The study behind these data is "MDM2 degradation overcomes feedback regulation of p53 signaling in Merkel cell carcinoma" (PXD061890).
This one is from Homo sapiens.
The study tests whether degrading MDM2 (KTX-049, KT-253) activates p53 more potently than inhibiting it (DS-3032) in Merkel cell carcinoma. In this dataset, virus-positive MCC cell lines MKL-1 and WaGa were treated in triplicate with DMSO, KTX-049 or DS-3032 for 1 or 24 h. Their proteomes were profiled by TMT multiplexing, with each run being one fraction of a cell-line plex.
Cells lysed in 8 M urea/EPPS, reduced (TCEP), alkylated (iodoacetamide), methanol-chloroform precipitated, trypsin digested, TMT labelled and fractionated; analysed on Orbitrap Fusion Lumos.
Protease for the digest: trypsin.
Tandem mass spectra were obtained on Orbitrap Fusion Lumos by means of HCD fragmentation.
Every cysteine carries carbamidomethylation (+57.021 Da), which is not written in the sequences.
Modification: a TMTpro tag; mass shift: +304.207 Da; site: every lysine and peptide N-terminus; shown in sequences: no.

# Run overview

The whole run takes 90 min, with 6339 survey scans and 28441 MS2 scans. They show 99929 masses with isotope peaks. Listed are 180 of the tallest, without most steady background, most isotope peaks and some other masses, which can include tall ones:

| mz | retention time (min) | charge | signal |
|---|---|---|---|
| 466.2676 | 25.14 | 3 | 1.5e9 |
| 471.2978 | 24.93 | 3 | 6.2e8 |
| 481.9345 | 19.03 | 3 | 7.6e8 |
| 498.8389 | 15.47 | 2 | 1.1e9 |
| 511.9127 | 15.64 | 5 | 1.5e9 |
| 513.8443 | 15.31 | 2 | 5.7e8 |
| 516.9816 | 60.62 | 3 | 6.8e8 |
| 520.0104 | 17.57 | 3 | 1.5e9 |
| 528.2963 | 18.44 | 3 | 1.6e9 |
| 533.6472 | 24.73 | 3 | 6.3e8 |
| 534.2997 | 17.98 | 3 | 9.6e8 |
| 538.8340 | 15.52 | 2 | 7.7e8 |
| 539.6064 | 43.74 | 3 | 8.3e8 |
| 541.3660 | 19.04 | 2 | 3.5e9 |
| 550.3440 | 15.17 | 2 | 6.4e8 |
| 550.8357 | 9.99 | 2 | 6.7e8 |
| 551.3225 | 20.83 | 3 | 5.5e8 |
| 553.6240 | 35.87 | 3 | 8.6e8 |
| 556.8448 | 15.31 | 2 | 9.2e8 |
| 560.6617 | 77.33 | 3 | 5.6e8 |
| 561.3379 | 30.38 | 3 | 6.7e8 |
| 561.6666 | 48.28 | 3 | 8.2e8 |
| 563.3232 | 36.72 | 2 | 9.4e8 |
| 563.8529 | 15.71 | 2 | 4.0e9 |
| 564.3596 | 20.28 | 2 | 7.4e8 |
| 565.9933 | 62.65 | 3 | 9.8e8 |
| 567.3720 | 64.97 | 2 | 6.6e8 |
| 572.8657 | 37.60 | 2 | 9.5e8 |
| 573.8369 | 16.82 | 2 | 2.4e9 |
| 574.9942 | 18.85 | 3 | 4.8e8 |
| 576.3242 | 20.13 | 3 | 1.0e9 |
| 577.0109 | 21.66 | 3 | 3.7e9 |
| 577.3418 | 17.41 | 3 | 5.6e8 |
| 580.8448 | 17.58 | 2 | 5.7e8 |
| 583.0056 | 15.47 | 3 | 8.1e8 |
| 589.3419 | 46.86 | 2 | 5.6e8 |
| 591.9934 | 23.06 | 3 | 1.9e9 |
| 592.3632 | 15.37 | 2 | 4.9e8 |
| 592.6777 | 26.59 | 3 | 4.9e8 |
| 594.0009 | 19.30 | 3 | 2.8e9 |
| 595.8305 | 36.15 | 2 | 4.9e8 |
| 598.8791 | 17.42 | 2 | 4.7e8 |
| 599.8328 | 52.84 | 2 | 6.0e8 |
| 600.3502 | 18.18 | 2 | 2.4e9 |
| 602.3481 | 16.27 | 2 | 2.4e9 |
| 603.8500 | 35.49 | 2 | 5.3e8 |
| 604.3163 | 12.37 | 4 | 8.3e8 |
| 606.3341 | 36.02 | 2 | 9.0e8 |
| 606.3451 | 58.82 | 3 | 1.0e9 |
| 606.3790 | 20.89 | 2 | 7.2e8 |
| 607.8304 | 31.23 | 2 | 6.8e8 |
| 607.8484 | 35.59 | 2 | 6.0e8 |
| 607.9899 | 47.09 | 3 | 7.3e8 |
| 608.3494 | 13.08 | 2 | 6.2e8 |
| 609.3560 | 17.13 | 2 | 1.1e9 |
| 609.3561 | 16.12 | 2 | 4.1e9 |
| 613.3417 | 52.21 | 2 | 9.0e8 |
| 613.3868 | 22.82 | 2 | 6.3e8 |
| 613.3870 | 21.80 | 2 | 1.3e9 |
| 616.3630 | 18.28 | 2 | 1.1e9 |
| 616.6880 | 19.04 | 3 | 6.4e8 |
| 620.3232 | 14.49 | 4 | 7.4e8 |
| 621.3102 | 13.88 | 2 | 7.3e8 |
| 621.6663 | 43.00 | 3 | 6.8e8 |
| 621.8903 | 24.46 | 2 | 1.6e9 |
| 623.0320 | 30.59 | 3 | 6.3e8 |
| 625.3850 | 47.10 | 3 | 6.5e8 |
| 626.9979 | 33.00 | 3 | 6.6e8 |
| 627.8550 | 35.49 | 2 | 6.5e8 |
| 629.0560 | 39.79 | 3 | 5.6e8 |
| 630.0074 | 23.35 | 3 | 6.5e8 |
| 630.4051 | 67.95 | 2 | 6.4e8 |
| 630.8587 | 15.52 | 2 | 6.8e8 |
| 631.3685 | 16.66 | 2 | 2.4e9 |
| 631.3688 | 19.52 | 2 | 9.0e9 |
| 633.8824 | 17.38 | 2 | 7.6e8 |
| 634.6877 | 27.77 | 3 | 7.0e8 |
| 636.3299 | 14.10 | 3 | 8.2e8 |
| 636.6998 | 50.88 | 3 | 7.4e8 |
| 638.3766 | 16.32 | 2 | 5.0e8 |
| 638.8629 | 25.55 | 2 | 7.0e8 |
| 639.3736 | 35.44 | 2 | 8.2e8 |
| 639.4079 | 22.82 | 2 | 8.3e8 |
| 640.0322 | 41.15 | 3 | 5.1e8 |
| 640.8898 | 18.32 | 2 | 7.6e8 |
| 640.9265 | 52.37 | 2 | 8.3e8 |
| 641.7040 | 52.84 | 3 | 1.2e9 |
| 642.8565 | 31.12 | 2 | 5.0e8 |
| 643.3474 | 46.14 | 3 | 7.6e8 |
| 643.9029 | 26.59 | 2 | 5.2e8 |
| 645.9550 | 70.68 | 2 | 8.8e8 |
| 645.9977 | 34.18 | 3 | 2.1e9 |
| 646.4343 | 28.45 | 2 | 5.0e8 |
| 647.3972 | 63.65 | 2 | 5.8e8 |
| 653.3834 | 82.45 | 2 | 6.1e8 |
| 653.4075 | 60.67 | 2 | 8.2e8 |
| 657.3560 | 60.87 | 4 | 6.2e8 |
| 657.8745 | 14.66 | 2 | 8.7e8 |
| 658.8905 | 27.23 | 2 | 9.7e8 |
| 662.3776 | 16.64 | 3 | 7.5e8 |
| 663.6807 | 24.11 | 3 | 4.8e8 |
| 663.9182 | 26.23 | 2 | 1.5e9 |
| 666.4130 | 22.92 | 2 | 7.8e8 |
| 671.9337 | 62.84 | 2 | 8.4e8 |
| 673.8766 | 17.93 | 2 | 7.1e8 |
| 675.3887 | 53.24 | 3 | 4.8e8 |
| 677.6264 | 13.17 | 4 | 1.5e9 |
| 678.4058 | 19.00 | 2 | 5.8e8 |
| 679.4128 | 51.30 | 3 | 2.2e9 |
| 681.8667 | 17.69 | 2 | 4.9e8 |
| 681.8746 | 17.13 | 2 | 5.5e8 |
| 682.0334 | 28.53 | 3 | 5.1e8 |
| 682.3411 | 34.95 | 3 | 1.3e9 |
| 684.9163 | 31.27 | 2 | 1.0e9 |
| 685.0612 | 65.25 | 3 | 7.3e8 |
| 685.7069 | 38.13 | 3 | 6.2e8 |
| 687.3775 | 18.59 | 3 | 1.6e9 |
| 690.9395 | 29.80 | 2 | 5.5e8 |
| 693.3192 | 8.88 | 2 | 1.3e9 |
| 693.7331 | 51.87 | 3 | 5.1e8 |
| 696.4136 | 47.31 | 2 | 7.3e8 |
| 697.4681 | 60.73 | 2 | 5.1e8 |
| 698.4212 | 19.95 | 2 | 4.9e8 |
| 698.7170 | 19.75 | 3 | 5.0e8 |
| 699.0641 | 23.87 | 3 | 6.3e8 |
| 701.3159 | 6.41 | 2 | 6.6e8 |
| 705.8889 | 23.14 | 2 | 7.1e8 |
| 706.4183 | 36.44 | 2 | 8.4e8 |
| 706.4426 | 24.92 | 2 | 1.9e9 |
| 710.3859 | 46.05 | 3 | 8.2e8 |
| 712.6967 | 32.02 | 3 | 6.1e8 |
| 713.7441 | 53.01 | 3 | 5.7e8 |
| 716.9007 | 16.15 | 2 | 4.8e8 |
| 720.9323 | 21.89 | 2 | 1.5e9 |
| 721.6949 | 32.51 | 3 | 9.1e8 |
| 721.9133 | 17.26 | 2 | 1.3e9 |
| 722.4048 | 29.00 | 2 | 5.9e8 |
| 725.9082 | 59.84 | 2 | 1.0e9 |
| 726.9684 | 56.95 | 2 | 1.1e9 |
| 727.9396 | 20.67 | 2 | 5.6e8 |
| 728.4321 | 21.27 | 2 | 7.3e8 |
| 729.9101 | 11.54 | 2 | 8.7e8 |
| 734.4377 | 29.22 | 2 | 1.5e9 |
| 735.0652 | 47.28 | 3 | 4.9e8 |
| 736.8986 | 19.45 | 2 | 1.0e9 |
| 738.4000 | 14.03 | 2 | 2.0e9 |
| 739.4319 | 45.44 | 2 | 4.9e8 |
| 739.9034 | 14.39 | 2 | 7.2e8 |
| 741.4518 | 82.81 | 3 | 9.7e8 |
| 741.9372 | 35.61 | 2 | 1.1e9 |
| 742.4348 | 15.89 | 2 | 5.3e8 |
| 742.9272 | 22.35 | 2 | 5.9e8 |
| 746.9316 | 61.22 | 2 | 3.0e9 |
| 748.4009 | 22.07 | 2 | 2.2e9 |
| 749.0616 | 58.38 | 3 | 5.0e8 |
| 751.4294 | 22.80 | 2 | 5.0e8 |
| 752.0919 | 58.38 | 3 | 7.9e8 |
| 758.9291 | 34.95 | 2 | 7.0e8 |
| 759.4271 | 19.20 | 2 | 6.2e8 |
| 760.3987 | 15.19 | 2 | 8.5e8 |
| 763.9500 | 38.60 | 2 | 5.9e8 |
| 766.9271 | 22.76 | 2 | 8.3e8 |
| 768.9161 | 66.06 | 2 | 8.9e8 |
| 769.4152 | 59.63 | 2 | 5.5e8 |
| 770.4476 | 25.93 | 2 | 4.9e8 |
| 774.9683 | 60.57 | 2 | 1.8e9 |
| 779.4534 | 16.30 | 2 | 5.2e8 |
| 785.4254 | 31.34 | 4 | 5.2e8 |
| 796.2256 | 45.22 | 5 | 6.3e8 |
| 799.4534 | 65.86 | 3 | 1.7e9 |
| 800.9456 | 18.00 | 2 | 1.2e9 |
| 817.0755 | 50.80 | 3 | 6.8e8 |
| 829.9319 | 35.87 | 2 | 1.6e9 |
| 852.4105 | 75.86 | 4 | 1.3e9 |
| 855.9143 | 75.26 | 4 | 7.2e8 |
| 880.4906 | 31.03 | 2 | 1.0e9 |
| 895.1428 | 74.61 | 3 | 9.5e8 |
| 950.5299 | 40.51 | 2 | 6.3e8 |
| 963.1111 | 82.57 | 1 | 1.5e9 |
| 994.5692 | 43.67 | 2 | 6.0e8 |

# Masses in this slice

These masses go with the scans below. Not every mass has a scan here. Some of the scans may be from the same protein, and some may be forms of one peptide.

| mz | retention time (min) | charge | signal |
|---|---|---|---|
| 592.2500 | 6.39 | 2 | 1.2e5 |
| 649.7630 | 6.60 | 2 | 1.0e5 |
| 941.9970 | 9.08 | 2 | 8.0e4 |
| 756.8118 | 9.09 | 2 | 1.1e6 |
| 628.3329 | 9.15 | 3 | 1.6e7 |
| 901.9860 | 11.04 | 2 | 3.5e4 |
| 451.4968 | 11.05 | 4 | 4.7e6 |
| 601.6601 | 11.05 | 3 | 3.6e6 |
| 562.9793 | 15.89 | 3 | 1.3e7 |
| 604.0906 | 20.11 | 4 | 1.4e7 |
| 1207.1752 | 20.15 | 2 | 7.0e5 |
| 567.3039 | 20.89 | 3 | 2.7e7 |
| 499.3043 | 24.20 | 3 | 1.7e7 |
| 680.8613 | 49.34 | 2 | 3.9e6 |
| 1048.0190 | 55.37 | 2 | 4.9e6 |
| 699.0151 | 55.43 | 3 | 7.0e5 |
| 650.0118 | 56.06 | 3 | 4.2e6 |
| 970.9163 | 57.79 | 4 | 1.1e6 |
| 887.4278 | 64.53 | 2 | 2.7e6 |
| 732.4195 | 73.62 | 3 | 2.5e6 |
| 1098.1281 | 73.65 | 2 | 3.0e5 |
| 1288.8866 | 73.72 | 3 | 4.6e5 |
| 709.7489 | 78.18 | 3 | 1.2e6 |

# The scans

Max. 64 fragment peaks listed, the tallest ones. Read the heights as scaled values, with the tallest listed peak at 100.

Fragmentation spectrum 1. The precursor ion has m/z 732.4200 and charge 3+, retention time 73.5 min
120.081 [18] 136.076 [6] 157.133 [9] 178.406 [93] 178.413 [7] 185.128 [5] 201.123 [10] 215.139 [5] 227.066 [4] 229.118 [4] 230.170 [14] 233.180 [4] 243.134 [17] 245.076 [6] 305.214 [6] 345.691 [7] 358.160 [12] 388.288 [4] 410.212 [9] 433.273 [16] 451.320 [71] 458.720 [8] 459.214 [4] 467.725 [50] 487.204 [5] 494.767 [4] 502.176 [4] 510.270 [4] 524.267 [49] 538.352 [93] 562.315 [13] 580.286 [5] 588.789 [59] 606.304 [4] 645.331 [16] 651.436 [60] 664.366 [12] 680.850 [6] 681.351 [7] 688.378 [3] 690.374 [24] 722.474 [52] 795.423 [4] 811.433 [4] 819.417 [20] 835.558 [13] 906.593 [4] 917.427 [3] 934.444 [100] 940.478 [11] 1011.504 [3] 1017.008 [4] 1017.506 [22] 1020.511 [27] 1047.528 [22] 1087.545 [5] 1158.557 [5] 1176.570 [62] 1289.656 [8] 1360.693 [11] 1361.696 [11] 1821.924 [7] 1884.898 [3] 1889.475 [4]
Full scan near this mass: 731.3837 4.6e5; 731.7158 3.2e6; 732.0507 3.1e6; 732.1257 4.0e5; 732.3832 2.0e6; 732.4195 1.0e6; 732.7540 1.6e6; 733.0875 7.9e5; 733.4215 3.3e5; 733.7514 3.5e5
Labelled peaks: y1 = 451.32 | y2 = 538.35 | y3 = 651.44 | y4 = 722.47 | y5 = 835.56 | y6 = 906.59 | b1 = 433.27 | b2 = 562.32 | b3 = 690.37 | b4 = 819.42 | b5 = 934.44 | b6 = 1047.53 | b7 = 1176.57 | b8 = 1289.66 | b9 = 1360.69 | b7-18 = 1158.56 | LA-28 internal = 157.13 | LA internal = 185.13 | LS internal = 201.12 | LE-28 internal = 215.14 | ED-18 internal = 227.07 | DL internal = 229.12 | LE internal = 243.13 | ED internal = 245.08 | EDL internal = 358.16 | EDLE internal = 487.20 | EQED internal = 502.18 | cleaved tag = 305.21 | b9 isotope = 1361.70
Match: QEQEDLELAIALSK
Confidence: very strong
Protein: Epidermal growth factor receptor substrate 15 (EPS15, P42566) (or a close relative)

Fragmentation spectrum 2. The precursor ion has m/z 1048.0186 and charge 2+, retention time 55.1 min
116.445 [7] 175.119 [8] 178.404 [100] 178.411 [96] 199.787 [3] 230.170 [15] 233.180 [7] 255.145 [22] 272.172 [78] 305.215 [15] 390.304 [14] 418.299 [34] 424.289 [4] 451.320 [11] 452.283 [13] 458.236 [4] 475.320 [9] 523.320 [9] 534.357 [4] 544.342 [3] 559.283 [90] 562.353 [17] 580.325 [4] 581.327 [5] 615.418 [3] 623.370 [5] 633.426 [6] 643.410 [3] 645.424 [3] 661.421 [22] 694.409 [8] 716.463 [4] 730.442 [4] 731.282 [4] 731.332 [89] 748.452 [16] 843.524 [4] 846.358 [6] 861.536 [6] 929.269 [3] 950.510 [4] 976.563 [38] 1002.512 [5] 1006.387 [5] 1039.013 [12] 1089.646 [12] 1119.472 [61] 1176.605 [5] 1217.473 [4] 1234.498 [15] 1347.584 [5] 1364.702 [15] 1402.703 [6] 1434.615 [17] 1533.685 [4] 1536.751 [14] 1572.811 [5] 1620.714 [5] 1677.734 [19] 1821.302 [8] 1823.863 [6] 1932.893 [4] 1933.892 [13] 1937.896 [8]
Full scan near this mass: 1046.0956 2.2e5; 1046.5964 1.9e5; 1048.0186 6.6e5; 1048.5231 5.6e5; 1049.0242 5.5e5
Labelled peaks: y1 = 175.12 | y2 = 272.17 | y4 = 458.24 | y5 = 559.28 | y7 = 731.33 | y8 = 846.36 | y9 = 1006.39 | y10 = 1119.47 | y11 = 1234.50 | y12 = 1347.58 | y13 = 1434.62 | y14 = 1533.69 | y15 = 1620.71 | y16 = 1677.73 | b1 = 418.30 | b2 = 475.32 | b3 = 562.35 | b4 = 661.42 | b5 = 748.45 | b6 = 861.54 | b7 = 976.56 | b8 = 1089.65 | b10 = 1364.70 | b12 = 1536.75 | b15 = 1823.86 | y2-17 = 255.15 | y11-17 = 1217.47 | b3-18 = 544.34 | b4-18 = 643.41 | b5-18 = 730.44 | b6-18 = 843.52 | a1 = 390.30 | a3 = 534.36 | a4 = 633.43 | prec-18(2+) = 1039.01 | cleaved tag = 305.22
Match: LGSVSLDLCDGDTGEPR
Confidence: very strong
Protein: eEF1A lysine and N-terminal methyltransferase (METTL13, Q8N6R0)

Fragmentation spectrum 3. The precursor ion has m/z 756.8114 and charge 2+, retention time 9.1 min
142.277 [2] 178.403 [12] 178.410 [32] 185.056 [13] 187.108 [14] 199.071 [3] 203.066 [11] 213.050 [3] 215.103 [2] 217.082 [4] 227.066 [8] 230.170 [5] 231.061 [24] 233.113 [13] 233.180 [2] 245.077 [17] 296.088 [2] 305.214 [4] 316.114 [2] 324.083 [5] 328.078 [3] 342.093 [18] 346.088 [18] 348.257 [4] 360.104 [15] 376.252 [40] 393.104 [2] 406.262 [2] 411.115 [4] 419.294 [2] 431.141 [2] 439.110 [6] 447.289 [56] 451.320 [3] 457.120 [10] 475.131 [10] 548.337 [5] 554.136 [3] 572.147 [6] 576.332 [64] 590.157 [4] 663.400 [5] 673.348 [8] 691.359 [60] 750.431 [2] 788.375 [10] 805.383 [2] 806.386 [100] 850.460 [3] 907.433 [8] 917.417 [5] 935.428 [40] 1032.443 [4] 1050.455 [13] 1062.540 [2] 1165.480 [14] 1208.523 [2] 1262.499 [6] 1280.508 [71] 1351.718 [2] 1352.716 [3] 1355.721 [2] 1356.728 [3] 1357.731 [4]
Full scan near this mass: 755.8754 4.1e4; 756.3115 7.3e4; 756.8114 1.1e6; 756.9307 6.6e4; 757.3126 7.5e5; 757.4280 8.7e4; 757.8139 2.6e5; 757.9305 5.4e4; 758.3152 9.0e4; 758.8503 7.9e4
Labelled peaks: y2 = 233.11 | b1 = 376.25 | b2 = 447.29 | b3 = 576.33 | b4 = 691.36 | b5 = 806.39 | b6 = 935.43 | b7 = 1050.46 | b8 = 1165.48 | b9 = 1280.51 | y2-18 = 215.10 | b4-18 = 673.35 | b5-18 = 788.38 | b6-18 = 917.42 | b7-18 = 1032.44 | b9-18 = 1262.50 | a1 = 348.26 | a2 = 419.29 | a3 = 548.34 | a6 = 907.43 | DD-28 internal = 203.07 | ED-28 internal = 217.08 | ED-18 internal = 227.07 | DD internal = 231.06 | ED internal = 245.08 | AED internal = 316.11 | EDD-18 internal = 342.09 | DDD internal = 346.09 | EDD internal = 360.10 | AEDD internal = 431.14 | DDED internal = 475.13 | cleaved tag = 305.21
Match: AAEDDEDDDVD
Confidence: very strong
Protein: Prothymosin alpha (PTMA, P06454)

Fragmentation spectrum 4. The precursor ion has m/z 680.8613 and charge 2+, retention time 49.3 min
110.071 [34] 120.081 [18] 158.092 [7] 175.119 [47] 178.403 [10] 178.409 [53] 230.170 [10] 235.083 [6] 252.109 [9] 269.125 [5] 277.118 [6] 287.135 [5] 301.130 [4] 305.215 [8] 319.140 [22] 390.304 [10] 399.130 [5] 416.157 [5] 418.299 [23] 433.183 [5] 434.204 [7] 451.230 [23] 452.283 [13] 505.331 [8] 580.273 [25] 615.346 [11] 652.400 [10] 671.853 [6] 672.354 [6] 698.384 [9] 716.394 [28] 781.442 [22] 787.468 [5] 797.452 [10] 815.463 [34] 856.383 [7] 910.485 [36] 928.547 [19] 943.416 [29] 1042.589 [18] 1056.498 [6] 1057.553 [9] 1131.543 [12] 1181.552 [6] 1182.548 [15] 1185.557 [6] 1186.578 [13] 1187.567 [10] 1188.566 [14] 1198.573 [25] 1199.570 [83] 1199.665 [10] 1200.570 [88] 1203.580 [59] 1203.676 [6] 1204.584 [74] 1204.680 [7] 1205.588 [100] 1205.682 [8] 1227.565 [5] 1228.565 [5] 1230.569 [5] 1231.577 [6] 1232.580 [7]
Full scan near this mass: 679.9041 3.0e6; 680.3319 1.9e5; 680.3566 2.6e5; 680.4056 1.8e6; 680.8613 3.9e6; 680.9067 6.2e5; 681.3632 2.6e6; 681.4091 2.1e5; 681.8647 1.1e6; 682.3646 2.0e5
Labelled peaks: y1 = 175.12 | y3 = 451.23 | y4 = 580.27 | y6 = 856.38 | y7 = 943.42 | b1 = 418.30 | b2 = 505.33 | b3 = 652.40 | b4 = 781.44 | b5 = 910.49 | b6 = 1057.55 | y1-17 = 158.09 | y2-17 = 287.14 | y3-17 = 434.20 | a1 = 390.30 | prec-18(2+) = 671.85 | immonium F = 120.08 | cleaved tag = 305.22 | prec-18(2+) isotope = 672.35
Match: ISFEEFER
Confidence: strong
Protein: General transcription factor 3C polypeptide 3 (GTF3C3, Q9Y5Q9)

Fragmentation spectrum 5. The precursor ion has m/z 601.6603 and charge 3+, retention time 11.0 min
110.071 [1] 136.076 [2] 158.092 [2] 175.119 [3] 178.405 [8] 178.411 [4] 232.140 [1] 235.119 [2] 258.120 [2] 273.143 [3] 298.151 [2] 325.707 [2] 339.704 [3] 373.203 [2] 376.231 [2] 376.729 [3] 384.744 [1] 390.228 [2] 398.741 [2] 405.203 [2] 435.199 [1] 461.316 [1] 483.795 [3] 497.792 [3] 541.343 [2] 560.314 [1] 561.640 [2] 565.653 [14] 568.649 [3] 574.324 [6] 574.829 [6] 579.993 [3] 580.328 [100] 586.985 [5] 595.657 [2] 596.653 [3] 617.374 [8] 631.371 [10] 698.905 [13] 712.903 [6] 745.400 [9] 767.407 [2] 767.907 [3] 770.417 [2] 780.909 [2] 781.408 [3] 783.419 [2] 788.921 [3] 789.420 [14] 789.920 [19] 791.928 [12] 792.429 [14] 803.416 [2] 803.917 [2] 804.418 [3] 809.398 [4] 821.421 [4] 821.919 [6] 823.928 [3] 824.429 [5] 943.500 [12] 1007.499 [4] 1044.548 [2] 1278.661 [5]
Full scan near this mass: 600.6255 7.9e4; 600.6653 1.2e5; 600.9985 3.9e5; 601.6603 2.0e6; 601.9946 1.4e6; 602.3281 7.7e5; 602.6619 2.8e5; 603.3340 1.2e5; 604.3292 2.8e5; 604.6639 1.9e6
Labelled peaks: y1 = 175.12 | y2 = 232.14 | y7 = 809.40 | y7(2+) = 405.20 | y9 = 1007.50 | b1 = 461.32 | b4(2+) = 398.74 | b6(2+) = 497.79 | b8(2+) = 574.83 | b9(2+) = 631.37 | b10(2+) = 712.90 | y1-17 = 158.09 | y7-64 = 745.40 | y7-64(2+) = 373.20 | y9-64 = 943.50 | y10-64 = 1044.55 | y12-64 = 1278.66 | b2-17 = 541.34 | b3-17(2+) = 339.70 | b4-17(2+) = 390.23 | prec-64(3+) = 580.33 | prec-18(3+) = 595.66 | immonium H = 110.07 | immonium Y = 136.08
Match: RPHTPTPGIYM[Oxidation]GR
Confidence: strong
Protein: Transformer-2 protein homolog beta (TRA2B, P62995)

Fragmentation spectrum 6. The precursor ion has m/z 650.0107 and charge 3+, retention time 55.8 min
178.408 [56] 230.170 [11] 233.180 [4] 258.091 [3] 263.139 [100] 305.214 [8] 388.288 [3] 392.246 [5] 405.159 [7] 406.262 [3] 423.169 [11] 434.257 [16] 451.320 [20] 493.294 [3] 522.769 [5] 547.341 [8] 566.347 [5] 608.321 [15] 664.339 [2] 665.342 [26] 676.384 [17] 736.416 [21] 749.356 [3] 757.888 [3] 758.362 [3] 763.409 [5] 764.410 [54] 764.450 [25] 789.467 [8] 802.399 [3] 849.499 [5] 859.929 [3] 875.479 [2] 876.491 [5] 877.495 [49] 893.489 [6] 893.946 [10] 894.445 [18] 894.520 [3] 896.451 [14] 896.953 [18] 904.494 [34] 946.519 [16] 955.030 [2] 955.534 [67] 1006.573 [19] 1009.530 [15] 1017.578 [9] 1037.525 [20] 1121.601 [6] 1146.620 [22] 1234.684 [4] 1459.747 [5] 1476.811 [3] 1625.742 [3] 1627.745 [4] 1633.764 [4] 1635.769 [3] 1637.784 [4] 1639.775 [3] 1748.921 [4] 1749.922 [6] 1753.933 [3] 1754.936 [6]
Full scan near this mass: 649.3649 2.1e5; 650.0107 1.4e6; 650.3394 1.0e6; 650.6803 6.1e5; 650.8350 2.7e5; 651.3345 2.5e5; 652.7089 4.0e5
Labelled peaks: y1 = 451.32 | y2 = 566.35 | y4 = 764.45 | y6(2+) = 522.77 | y10(2+) = 757.89 | b1 = 434.26 | b2 = 547.34 | b3 = 676.38 | b4 = 789.47 | b5 = 904.49 | b6 = 1017.58 | a1 = 406.26 | cleaved tag = 305.21
Match: EIEIDIEPTDK with a potassium ion in place of a proton (+37.956 Da) (unlocalised)
Confidence: strong
Protein: Ubiquitin-like protein NEDD8 (NEDD8, Q15843)

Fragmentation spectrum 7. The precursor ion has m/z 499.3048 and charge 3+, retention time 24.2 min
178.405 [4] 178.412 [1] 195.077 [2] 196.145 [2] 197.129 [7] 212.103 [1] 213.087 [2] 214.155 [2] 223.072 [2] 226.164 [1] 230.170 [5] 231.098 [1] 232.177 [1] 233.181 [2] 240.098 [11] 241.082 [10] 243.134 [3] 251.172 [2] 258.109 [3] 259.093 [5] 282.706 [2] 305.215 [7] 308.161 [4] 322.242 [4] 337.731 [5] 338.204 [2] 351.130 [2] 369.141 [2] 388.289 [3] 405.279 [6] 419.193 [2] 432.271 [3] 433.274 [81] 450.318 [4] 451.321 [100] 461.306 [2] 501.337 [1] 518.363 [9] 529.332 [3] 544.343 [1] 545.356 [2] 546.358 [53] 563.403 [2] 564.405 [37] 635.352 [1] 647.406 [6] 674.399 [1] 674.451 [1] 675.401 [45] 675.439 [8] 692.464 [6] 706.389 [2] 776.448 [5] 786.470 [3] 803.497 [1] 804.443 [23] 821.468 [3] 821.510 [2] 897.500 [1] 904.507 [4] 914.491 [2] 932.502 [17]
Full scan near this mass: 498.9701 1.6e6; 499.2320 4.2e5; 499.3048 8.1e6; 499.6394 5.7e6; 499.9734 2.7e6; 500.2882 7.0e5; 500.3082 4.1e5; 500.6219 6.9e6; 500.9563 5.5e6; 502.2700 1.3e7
Labelled peaks: y1 = 451.32 | y1(2+) = 226.16 | y2 = 564.41 | y2(2+) = 282.71 | y3 = 692.46 | y4 = 821.51 | b1 = 433.27 | b2 = 546.36 | b3 = 675.40 | b4 = 804.44 | b5 = 932.50 | y3-18 = 674.45 | y3-17 = 675.44 | y4-18 = 803.50 | b2-17 = 529.33 | b5-18 = 914.49 | a1 = 405.28 | a2 = 518.36 | a3 = 647.41 | a4 = 776.45 | a5 = 904.51 | EE-28 internal = 231.10 | EQ-18 internal = 240.10 | EE-18 internal = 241.08 | IE internal = 243.13 | EQ internal = 258.11 | EE internal = 259.09 | cleaved tag = 305.22
Match: QIEEQIK
Confidence: weak
Next best: QLEEQLK - weak
Protein: Epidermal growth factor receptor substrate 15 (EPS15, P42566) (or a close relative)

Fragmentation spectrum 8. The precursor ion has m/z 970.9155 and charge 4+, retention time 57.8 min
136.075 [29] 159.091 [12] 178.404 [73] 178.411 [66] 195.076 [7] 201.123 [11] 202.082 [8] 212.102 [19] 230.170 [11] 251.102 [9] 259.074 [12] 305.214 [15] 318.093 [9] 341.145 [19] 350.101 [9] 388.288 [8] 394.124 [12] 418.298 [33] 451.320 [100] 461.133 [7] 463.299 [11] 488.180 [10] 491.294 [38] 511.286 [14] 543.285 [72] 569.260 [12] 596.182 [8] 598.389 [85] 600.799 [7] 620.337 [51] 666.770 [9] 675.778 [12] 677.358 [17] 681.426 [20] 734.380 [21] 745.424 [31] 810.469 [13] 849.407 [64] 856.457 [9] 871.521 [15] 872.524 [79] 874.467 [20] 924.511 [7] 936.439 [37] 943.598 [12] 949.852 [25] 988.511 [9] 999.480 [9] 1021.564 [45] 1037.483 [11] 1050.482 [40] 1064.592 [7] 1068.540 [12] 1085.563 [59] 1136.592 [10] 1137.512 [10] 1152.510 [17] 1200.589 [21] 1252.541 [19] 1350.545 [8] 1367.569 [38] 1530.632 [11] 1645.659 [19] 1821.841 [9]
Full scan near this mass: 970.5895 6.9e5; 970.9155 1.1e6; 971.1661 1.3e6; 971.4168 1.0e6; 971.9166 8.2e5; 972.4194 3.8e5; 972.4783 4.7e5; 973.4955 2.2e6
Labelled peaks: y1 = 451.32 | y2 = 598.39 | y3 = 745.42 | y4 = 874.47 | y5 = 988.51 | y6 = 1085.56 | y6(2+) = 543.29 | y7 = 1200.59 | y7(2+) = 600.80 | b1 = 491.29 | b2 = 620.34 | b3 = 677.36 | b4 = 734.38 | b5 = 849.41 | b6 = 936.44 | b7 = 1050.48 | b8 = 1137.51 | b9 = 1252.54 | b10 = 1367.57 | b11 = 1530.63 | b12 = 1645.66 | y3-64 = 681.43 | y4-64 = 810.47 | y4-18 = 856.46 | y5-64 = 924.51 | y6-64 = 1021.56 | y6-17 = 1068.54 | y6-64(2+) = 511.29 | y7-64 = 1136.59 | b10-17 = 1350.55 | a1 = 463.30 | SN internal = 202.08 | PN internal = 212.10 | SDD internal = 318.09 | PNE internal = 341.15 | SDM[Oxidation] internal = 350.10 | DDY internal = 394.12 | PNEM[Oxidation] internal = 488.18 | immonium Y = 136.08 | immonium W = 159.09 | cleaved tag = 305.21
Match: WEGGDSNSDDYDLESDM[Oxidation]SNGWDPNEM[Oxidation]FK
Confidence: very strong
Protein: Ataxin-2-like protein (ATXN2L, Q8WWM7)

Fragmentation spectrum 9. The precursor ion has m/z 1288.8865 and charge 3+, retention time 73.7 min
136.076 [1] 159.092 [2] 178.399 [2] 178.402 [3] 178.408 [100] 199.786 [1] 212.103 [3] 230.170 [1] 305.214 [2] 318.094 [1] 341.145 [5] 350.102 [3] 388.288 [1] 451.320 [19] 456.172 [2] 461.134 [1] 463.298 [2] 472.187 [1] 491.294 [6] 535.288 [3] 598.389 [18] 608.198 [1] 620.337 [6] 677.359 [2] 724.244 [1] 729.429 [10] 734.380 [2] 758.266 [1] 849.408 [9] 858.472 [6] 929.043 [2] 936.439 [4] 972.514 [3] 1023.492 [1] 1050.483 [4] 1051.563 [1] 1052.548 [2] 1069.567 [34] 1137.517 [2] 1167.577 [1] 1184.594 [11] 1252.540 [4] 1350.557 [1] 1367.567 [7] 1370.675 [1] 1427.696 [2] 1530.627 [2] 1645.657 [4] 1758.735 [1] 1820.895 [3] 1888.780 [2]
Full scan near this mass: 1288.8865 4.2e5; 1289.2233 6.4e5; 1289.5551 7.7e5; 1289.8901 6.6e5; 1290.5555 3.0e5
Relative to scan 8, the neutral mass is about 16.00 Da lighter. Shared peaks include scan 8's b7, b8, b9, b10, b11, b12, y1 and y2. Shifted by that mass, divided by the ion's charge: scan 8's y3 to 729.43, y4 to 858.47, y5 to 972.51, y6 to 1069.57, y6(2+) to 535.29.
Labelled peaks: y1 = 451.32 | y2 = 598.39 | y3 = 729.43 | y4 = 858.47 | y5 = 972.51 | y6 = 1069.57 | y6(2+) = 535.29 | y7 = 1184.59 | y8 = 1370.68 | y9 = 1427.70 | b1 = 491.29 | b2 = 620.34 | b3 = 677.36 | b4 = 734.38 | b5 = 849.41 | b6 = 936.44 | b7 = 1050.48 | b8 = 1137.52 | b9 = 1252.54 | b10 = 1367.57 | b11 = 1530.63 | b12 = 1645.66 | b13 = 1758.74 | y6-18 = 1051.56 | y6-17 = 1052.55 | y7-17 = 1167.58 | a1 = 463.30 | PN internal = 212.10 | SDD internal = 318.09 | PNE internal = 341.15 | SDM[Oxidation] internal = 350.10 | DPNE internal = 456.17 | PNEM internal = 472.19 | immonium Y = 136.08 | immonium W = 159.09 | cleaved tag = 305.21
Match: WEGGDSNSDDYDLESDM[Oxidation]SNGWDPNEMFK
Confidence: very strong
Protein: Ataxin-2-like protein (ATXN2L, Q8WWM7)

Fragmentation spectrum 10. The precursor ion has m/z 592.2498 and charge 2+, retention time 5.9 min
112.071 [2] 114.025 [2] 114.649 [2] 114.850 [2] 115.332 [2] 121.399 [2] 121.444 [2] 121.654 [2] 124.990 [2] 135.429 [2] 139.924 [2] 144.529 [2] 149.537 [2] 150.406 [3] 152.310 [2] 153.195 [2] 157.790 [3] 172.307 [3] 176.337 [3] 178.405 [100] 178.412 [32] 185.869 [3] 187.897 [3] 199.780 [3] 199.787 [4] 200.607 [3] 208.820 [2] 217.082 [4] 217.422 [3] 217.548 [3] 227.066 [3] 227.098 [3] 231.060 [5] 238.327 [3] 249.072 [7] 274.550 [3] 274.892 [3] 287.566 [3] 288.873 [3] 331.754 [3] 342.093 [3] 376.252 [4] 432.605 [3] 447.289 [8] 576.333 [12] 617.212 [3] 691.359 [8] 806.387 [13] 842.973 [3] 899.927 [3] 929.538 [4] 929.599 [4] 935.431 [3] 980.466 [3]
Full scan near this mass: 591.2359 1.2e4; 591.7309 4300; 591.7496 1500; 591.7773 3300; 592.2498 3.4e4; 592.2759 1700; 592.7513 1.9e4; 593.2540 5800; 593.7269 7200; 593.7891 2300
Relative to scan 3, the neutral mass is about 329.12 Da lighter. The peaks in common include that scan's b1, b2, b3, b4, b5 and b6.
Labelled peaks: y2 = 249.07 | b1 = 376.25 | b2 = 447.29 | b3 = 576.33 | b4 = 691.36 | b5 = 806.39 | b6 = 935.43 | y2-18 = 231.06
Match: AAEDDEDD
Confidence: very strong
Protein: Prothymosin alpha (PTMA, P06454)

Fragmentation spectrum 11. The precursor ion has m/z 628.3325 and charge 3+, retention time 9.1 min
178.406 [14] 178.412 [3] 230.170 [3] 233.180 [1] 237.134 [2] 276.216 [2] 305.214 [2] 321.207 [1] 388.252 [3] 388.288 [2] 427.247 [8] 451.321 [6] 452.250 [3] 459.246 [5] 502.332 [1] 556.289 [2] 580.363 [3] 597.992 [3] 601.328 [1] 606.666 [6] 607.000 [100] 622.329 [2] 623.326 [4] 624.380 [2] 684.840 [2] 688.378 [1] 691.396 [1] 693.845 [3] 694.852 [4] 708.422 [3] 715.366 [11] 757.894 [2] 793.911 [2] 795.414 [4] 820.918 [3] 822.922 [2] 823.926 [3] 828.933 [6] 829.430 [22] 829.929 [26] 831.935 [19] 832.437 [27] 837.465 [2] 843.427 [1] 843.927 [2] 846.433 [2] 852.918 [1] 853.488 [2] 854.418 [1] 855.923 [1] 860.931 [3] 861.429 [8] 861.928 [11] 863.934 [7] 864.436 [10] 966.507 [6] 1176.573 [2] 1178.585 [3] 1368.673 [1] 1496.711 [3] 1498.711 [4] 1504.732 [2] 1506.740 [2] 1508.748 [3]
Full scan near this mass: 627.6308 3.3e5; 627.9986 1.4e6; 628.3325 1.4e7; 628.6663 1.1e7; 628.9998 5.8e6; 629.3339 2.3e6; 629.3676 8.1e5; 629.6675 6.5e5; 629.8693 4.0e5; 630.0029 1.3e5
Labelled peaks: y1 = 451.32 | y2 = 580.36 | y3 = 708.42 | y4 = 837.47 | y5 = 966.51 | y7 = 1178.59 | b1 = 452.25 | b5(2+) = 459.25 | y3-17 = 691.40 | b3-17 = 688.38 | b5-64 = 853.49 | b9-64 = 1368.67 | prec-64(3+) = 607.00 | prec-18(3+) = 622.33 | cleaved tag = 305.21
Match: M[Oxidation]PRPDEEQEK
Confidence: strong
Protein: G-patch domain and KOW motifs-containing protein (GPKOW, Q92917)

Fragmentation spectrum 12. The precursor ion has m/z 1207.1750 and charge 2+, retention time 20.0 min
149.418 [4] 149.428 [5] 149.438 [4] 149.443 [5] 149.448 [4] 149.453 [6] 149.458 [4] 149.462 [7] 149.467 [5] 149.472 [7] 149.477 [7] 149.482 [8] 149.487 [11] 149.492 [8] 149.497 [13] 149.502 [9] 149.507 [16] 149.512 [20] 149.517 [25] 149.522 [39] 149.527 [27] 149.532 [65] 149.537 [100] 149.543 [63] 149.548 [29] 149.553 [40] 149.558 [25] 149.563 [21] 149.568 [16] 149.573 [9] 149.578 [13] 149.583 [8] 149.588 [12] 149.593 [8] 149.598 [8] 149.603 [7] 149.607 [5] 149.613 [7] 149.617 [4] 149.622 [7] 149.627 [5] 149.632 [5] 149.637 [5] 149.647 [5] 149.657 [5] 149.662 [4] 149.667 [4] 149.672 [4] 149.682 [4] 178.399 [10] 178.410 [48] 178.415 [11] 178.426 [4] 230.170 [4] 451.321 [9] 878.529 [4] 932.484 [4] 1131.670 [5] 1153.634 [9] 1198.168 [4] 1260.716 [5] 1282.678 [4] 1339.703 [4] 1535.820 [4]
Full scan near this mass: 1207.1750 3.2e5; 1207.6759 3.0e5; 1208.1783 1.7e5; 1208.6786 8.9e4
Labelled peaks: y1 = 451.32 | y5 = 878.53 | y8 = 1131.67 | y9 = 1260.72 | b5 = 1153.63 | b6 = 1282.68 | b7 = 1339.70 | b9 = 1535.82 | b12(2+) = 932.48 | prec-18(2+) = 1198.17
Match: GEDKDEGPVAEQVK
Confidence: strong
Protein: Ataxin-2-like protein (ATXN2L, Q8WWM7)

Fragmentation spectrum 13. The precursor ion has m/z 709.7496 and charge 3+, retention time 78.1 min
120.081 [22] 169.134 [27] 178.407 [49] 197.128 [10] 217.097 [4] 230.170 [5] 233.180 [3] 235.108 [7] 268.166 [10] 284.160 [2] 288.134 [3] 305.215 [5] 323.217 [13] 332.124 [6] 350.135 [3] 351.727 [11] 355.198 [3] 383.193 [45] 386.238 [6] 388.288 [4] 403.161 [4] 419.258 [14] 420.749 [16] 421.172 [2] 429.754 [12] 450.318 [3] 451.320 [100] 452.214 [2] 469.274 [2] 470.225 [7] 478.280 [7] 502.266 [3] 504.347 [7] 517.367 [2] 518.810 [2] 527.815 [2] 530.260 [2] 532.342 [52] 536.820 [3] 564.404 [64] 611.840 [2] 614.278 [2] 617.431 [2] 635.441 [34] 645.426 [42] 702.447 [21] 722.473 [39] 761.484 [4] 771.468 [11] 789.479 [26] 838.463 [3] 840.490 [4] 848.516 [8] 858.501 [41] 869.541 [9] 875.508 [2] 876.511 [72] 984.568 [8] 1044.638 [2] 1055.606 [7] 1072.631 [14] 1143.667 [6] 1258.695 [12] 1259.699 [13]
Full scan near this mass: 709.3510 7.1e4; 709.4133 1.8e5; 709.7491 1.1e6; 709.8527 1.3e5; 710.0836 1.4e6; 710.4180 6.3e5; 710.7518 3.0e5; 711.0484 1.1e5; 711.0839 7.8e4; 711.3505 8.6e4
Labelled peaks: y1 = 451.32 | y2 = 564.40 | y3 = 635.44 | y4 = 722.47 | y5 = 869.54 | y6 = 984.57 | y7 = 1055.61 | b1 = 419.26 | b2 = 532.34 | b3 = 645.43 | b4 = 702.45 | b5 = 789.48 | b6 = 876.51 | b8 = 1072.63 | b9 = 1143.67 | b10 = 1258.70 | b5-18 = 771.47 | b6-18 = 858.50 | a2 = 504.35 | a3 = 617.43 | a5 = 761.48 | a6 = 848.52 | a8 = 1044.64 | PV-28 internal = 169.13 | PV internal = 197.13 | FS-18 internal = 217.10 | FS internal = 235.11 | PVA internal = 268.17 | SPV internal = 284.16 | DFS-18 internal = 332.12 | DFS internal = 350.14 | SPVA internal = 355.20 | PVAD internal = 383.19 | ADFS internal = 421.17 | PVADF internal = 530.26 | immonium F = 120.08 | cleaved tag = 305.22 | b10 isotope = 1259.70
Match: NIIGSSPVADFSAIK
Confidence: very strong
Protein: Epidermal growth factor receptor substrate 15 (EPS15, P42566)

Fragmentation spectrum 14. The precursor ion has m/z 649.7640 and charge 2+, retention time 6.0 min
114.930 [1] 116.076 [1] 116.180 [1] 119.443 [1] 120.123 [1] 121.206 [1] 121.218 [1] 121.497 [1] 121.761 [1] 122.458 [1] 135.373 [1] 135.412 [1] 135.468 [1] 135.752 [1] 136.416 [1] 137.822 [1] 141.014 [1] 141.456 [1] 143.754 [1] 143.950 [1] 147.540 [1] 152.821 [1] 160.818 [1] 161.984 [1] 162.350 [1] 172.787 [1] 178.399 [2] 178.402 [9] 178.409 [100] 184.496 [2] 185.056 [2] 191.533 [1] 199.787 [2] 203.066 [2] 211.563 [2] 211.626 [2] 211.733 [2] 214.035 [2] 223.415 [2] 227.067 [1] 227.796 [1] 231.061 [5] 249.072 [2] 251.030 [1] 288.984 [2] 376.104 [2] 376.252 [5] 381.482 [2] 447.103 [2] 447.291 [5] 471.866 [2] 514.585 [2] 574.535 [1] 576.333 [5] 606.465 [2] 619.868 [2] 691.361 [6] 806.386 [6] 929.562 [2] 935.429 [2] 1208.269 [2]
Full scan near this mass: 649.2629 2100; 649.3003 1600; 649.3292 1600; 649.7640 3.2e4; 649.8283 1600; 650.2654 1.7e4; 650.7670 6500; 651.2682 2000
Relative to scan 10, the neutral mass is about 115.03 Da heavier. Recurring here: scan 10's b1, b2, b3, b4, b5, b6 and y2.
Labelled peaks: y2 = 249.07 | b1 = 376.25 | b2 = 447.29 | b3 = 576.33 | b4 = 691.36 | b5 = 806.39 | b6 = 935.43 | y2-18 = 231.06
Match: AAEDDEDDD
Confidence: very strong
Protein: Prothymosin alpha (PTMA, P06454)

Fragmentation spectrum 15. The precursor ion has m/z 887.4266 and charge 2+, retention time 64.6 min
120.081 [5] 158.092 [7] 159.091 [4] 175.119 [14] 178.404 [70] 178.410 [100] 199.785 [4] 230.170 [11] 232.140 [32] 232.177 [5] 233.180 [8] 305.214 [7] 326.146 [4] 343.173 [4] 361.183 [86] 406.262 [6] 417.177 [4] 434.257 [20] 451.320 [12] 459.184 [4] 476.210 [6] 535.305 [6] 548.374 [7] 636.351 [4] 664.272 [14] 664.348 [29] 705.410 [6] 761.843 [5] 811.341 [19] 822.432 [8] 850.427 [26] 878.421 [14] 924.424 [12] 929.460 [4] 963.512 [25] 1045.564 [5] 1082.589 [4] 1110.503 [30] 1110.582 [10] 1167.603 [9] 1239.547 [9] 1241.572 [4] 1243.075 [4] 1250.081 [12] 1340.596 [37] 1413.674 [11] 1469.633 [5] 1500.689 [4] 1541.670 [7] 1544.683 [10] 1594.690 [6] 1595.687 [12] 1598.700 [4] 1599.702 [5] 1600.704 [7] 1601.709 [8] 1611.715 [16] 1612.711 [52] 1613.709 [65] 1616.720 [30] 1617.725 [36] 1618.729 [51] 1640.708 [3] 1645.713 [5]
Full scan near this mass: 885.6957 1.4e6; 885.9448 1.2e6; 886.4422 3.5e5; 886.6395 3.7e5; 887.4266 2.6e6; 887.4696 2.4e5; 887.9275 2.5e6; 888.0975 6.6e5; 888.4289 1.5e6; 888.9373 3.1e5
Labelled peaks: y1 = 175.12 | y2 = 232.14 | y3 = 361.18 | y4 = 476.21 | y6 = 664.27 | y7 = 811.34 | y8 = 924.42 | y9 = 1110.50 | y10 = 1239.55 | y11 = 1340.60 | b1 = 434.26 | b2 = 535.31 | b3 = 664.35 | b4 = 850.43 | b5 = 963.51 | b6 = 1110.58 | b7 = 1167.60 | b9 = 1413.67 | y1-17 = 158.09 | y3-18 = 343.17 | y4-17 = 459.18 | a1 = 406.26 | a3 = 636.35 | a4 = 822.43 | a6 = 1082.59 | prec-18(2+) = 878.42 | TEW internal = 417.18 | immonium F = 120.08 | immonium W = 159.09 | cleaved tag = 305.21
Match: ETEWLFGMDEGR
Confidence: very strong
Protein: eEF1A lysine and N-terminal methyltransferase (METTL13, Q8N6R0)

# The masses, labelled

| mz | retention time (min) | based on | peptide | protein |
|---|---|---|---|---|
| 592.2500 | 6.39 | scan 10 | AAEDDEDD | PTMA |
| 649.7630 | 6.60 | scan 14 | AAEDDEDDD | PTMA |
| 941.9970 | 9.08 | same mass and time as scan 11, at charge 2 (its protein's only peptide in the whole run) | M[Oxidation]PRPDEEQEK | GPKOW (rests on one peptide) |
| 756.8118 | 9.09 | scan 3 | AAEDDEDDDVD | PTMA |
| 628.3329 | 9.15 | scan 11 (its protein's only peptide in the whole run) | M[Oxidation]PRPDEEQEK | GPKOW (rests on one peptide) |
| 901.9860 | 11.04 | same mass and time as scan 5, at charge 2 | RPHTPTPGIYM[Oxidation]GR | TRA2B |
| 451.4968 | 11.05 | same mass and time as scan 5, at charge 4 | RPHTPTPGIYM[Oxidation]GR | TRA2B |
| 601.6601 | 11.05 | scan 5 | RPHTPTPGIYM[Oxidation]GR | TRA2B |
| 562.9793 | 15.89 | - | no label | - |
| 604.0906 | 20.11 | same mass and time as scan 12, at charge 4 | GEDKDEGPVAEQVK | ATXN2L |
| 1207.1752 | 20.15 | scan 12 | GEDKDEGPVAEQVK | ATXN2L |
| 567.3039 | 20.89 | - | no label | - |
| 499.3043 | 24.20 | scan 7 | QIEEQIK (I or L uncertain) | EPS15 (or a close relative) |
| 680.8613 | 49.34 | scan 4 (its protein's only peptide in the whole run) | ISFEEFER | GTF3C3 (rests on one peptide) |
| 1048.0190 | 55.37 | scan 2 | LGSVSLDLCDGDTGEPR | METTL13 |
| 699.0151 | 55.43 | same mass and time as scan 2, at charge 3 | LGSVSLDLCDGDTGEPR | METTL13 |
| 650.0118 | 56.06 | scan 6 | EIEIDIEPTDK with a potassium ion in place of a proton (+37.956 Da); the site is not settled | NEDD8 |
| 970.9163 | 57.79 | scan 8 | WEGGDSNSDDYDLESDM[Oxidation]SNGWDPNEM[Oxidation]FK | ATXN2L |
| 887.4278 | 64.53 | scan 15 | ETEWLFGMDEGR | METTL13 |
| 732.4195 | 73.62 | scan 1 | QEQEDLELAIALSK | EPS15 (or a close relative) |
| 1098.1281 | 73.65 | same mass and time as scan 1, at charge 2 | QEQEDLELAIALSK | EPS15 (or a close relative) |
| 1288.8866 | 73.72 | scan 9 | WEGGDSNSDDYDLESDM[Oxidation]SNGWDPNEMFK | ATXN2L |
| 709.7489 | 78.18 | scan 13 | NIIGSSPVADFSAIK | EPS15 |

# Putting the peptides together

- Scans 1, 7 and 13: 3 peptides of Epidermal growth factor receptor substrate 15 (EPS15, P42566). These scans cover residues 319-333, 407-413 and 877-890 of its 896 residues. 2 of the peptides could also come from a close relative.
- Scans 2 and 15: 2 peptides of eEF1A lysine and N-terminal methyltransferase (METTL13, Q8N6R0). These scans cover residues 265-281 and 310-321 of its 699 residues.
- Scans 3, 10 and 14: 3 peptides of Prothymosin alpha (PTMA, P06454). These scans cover residues 91-101 of its 111 residues.
- Scans 8, 9 and 12: 2 peptides of Ataxin-2-like protein (ATXN2L, Q8WWM7). These scans cover residues 231-258 and 642-655 of its 1075 residues.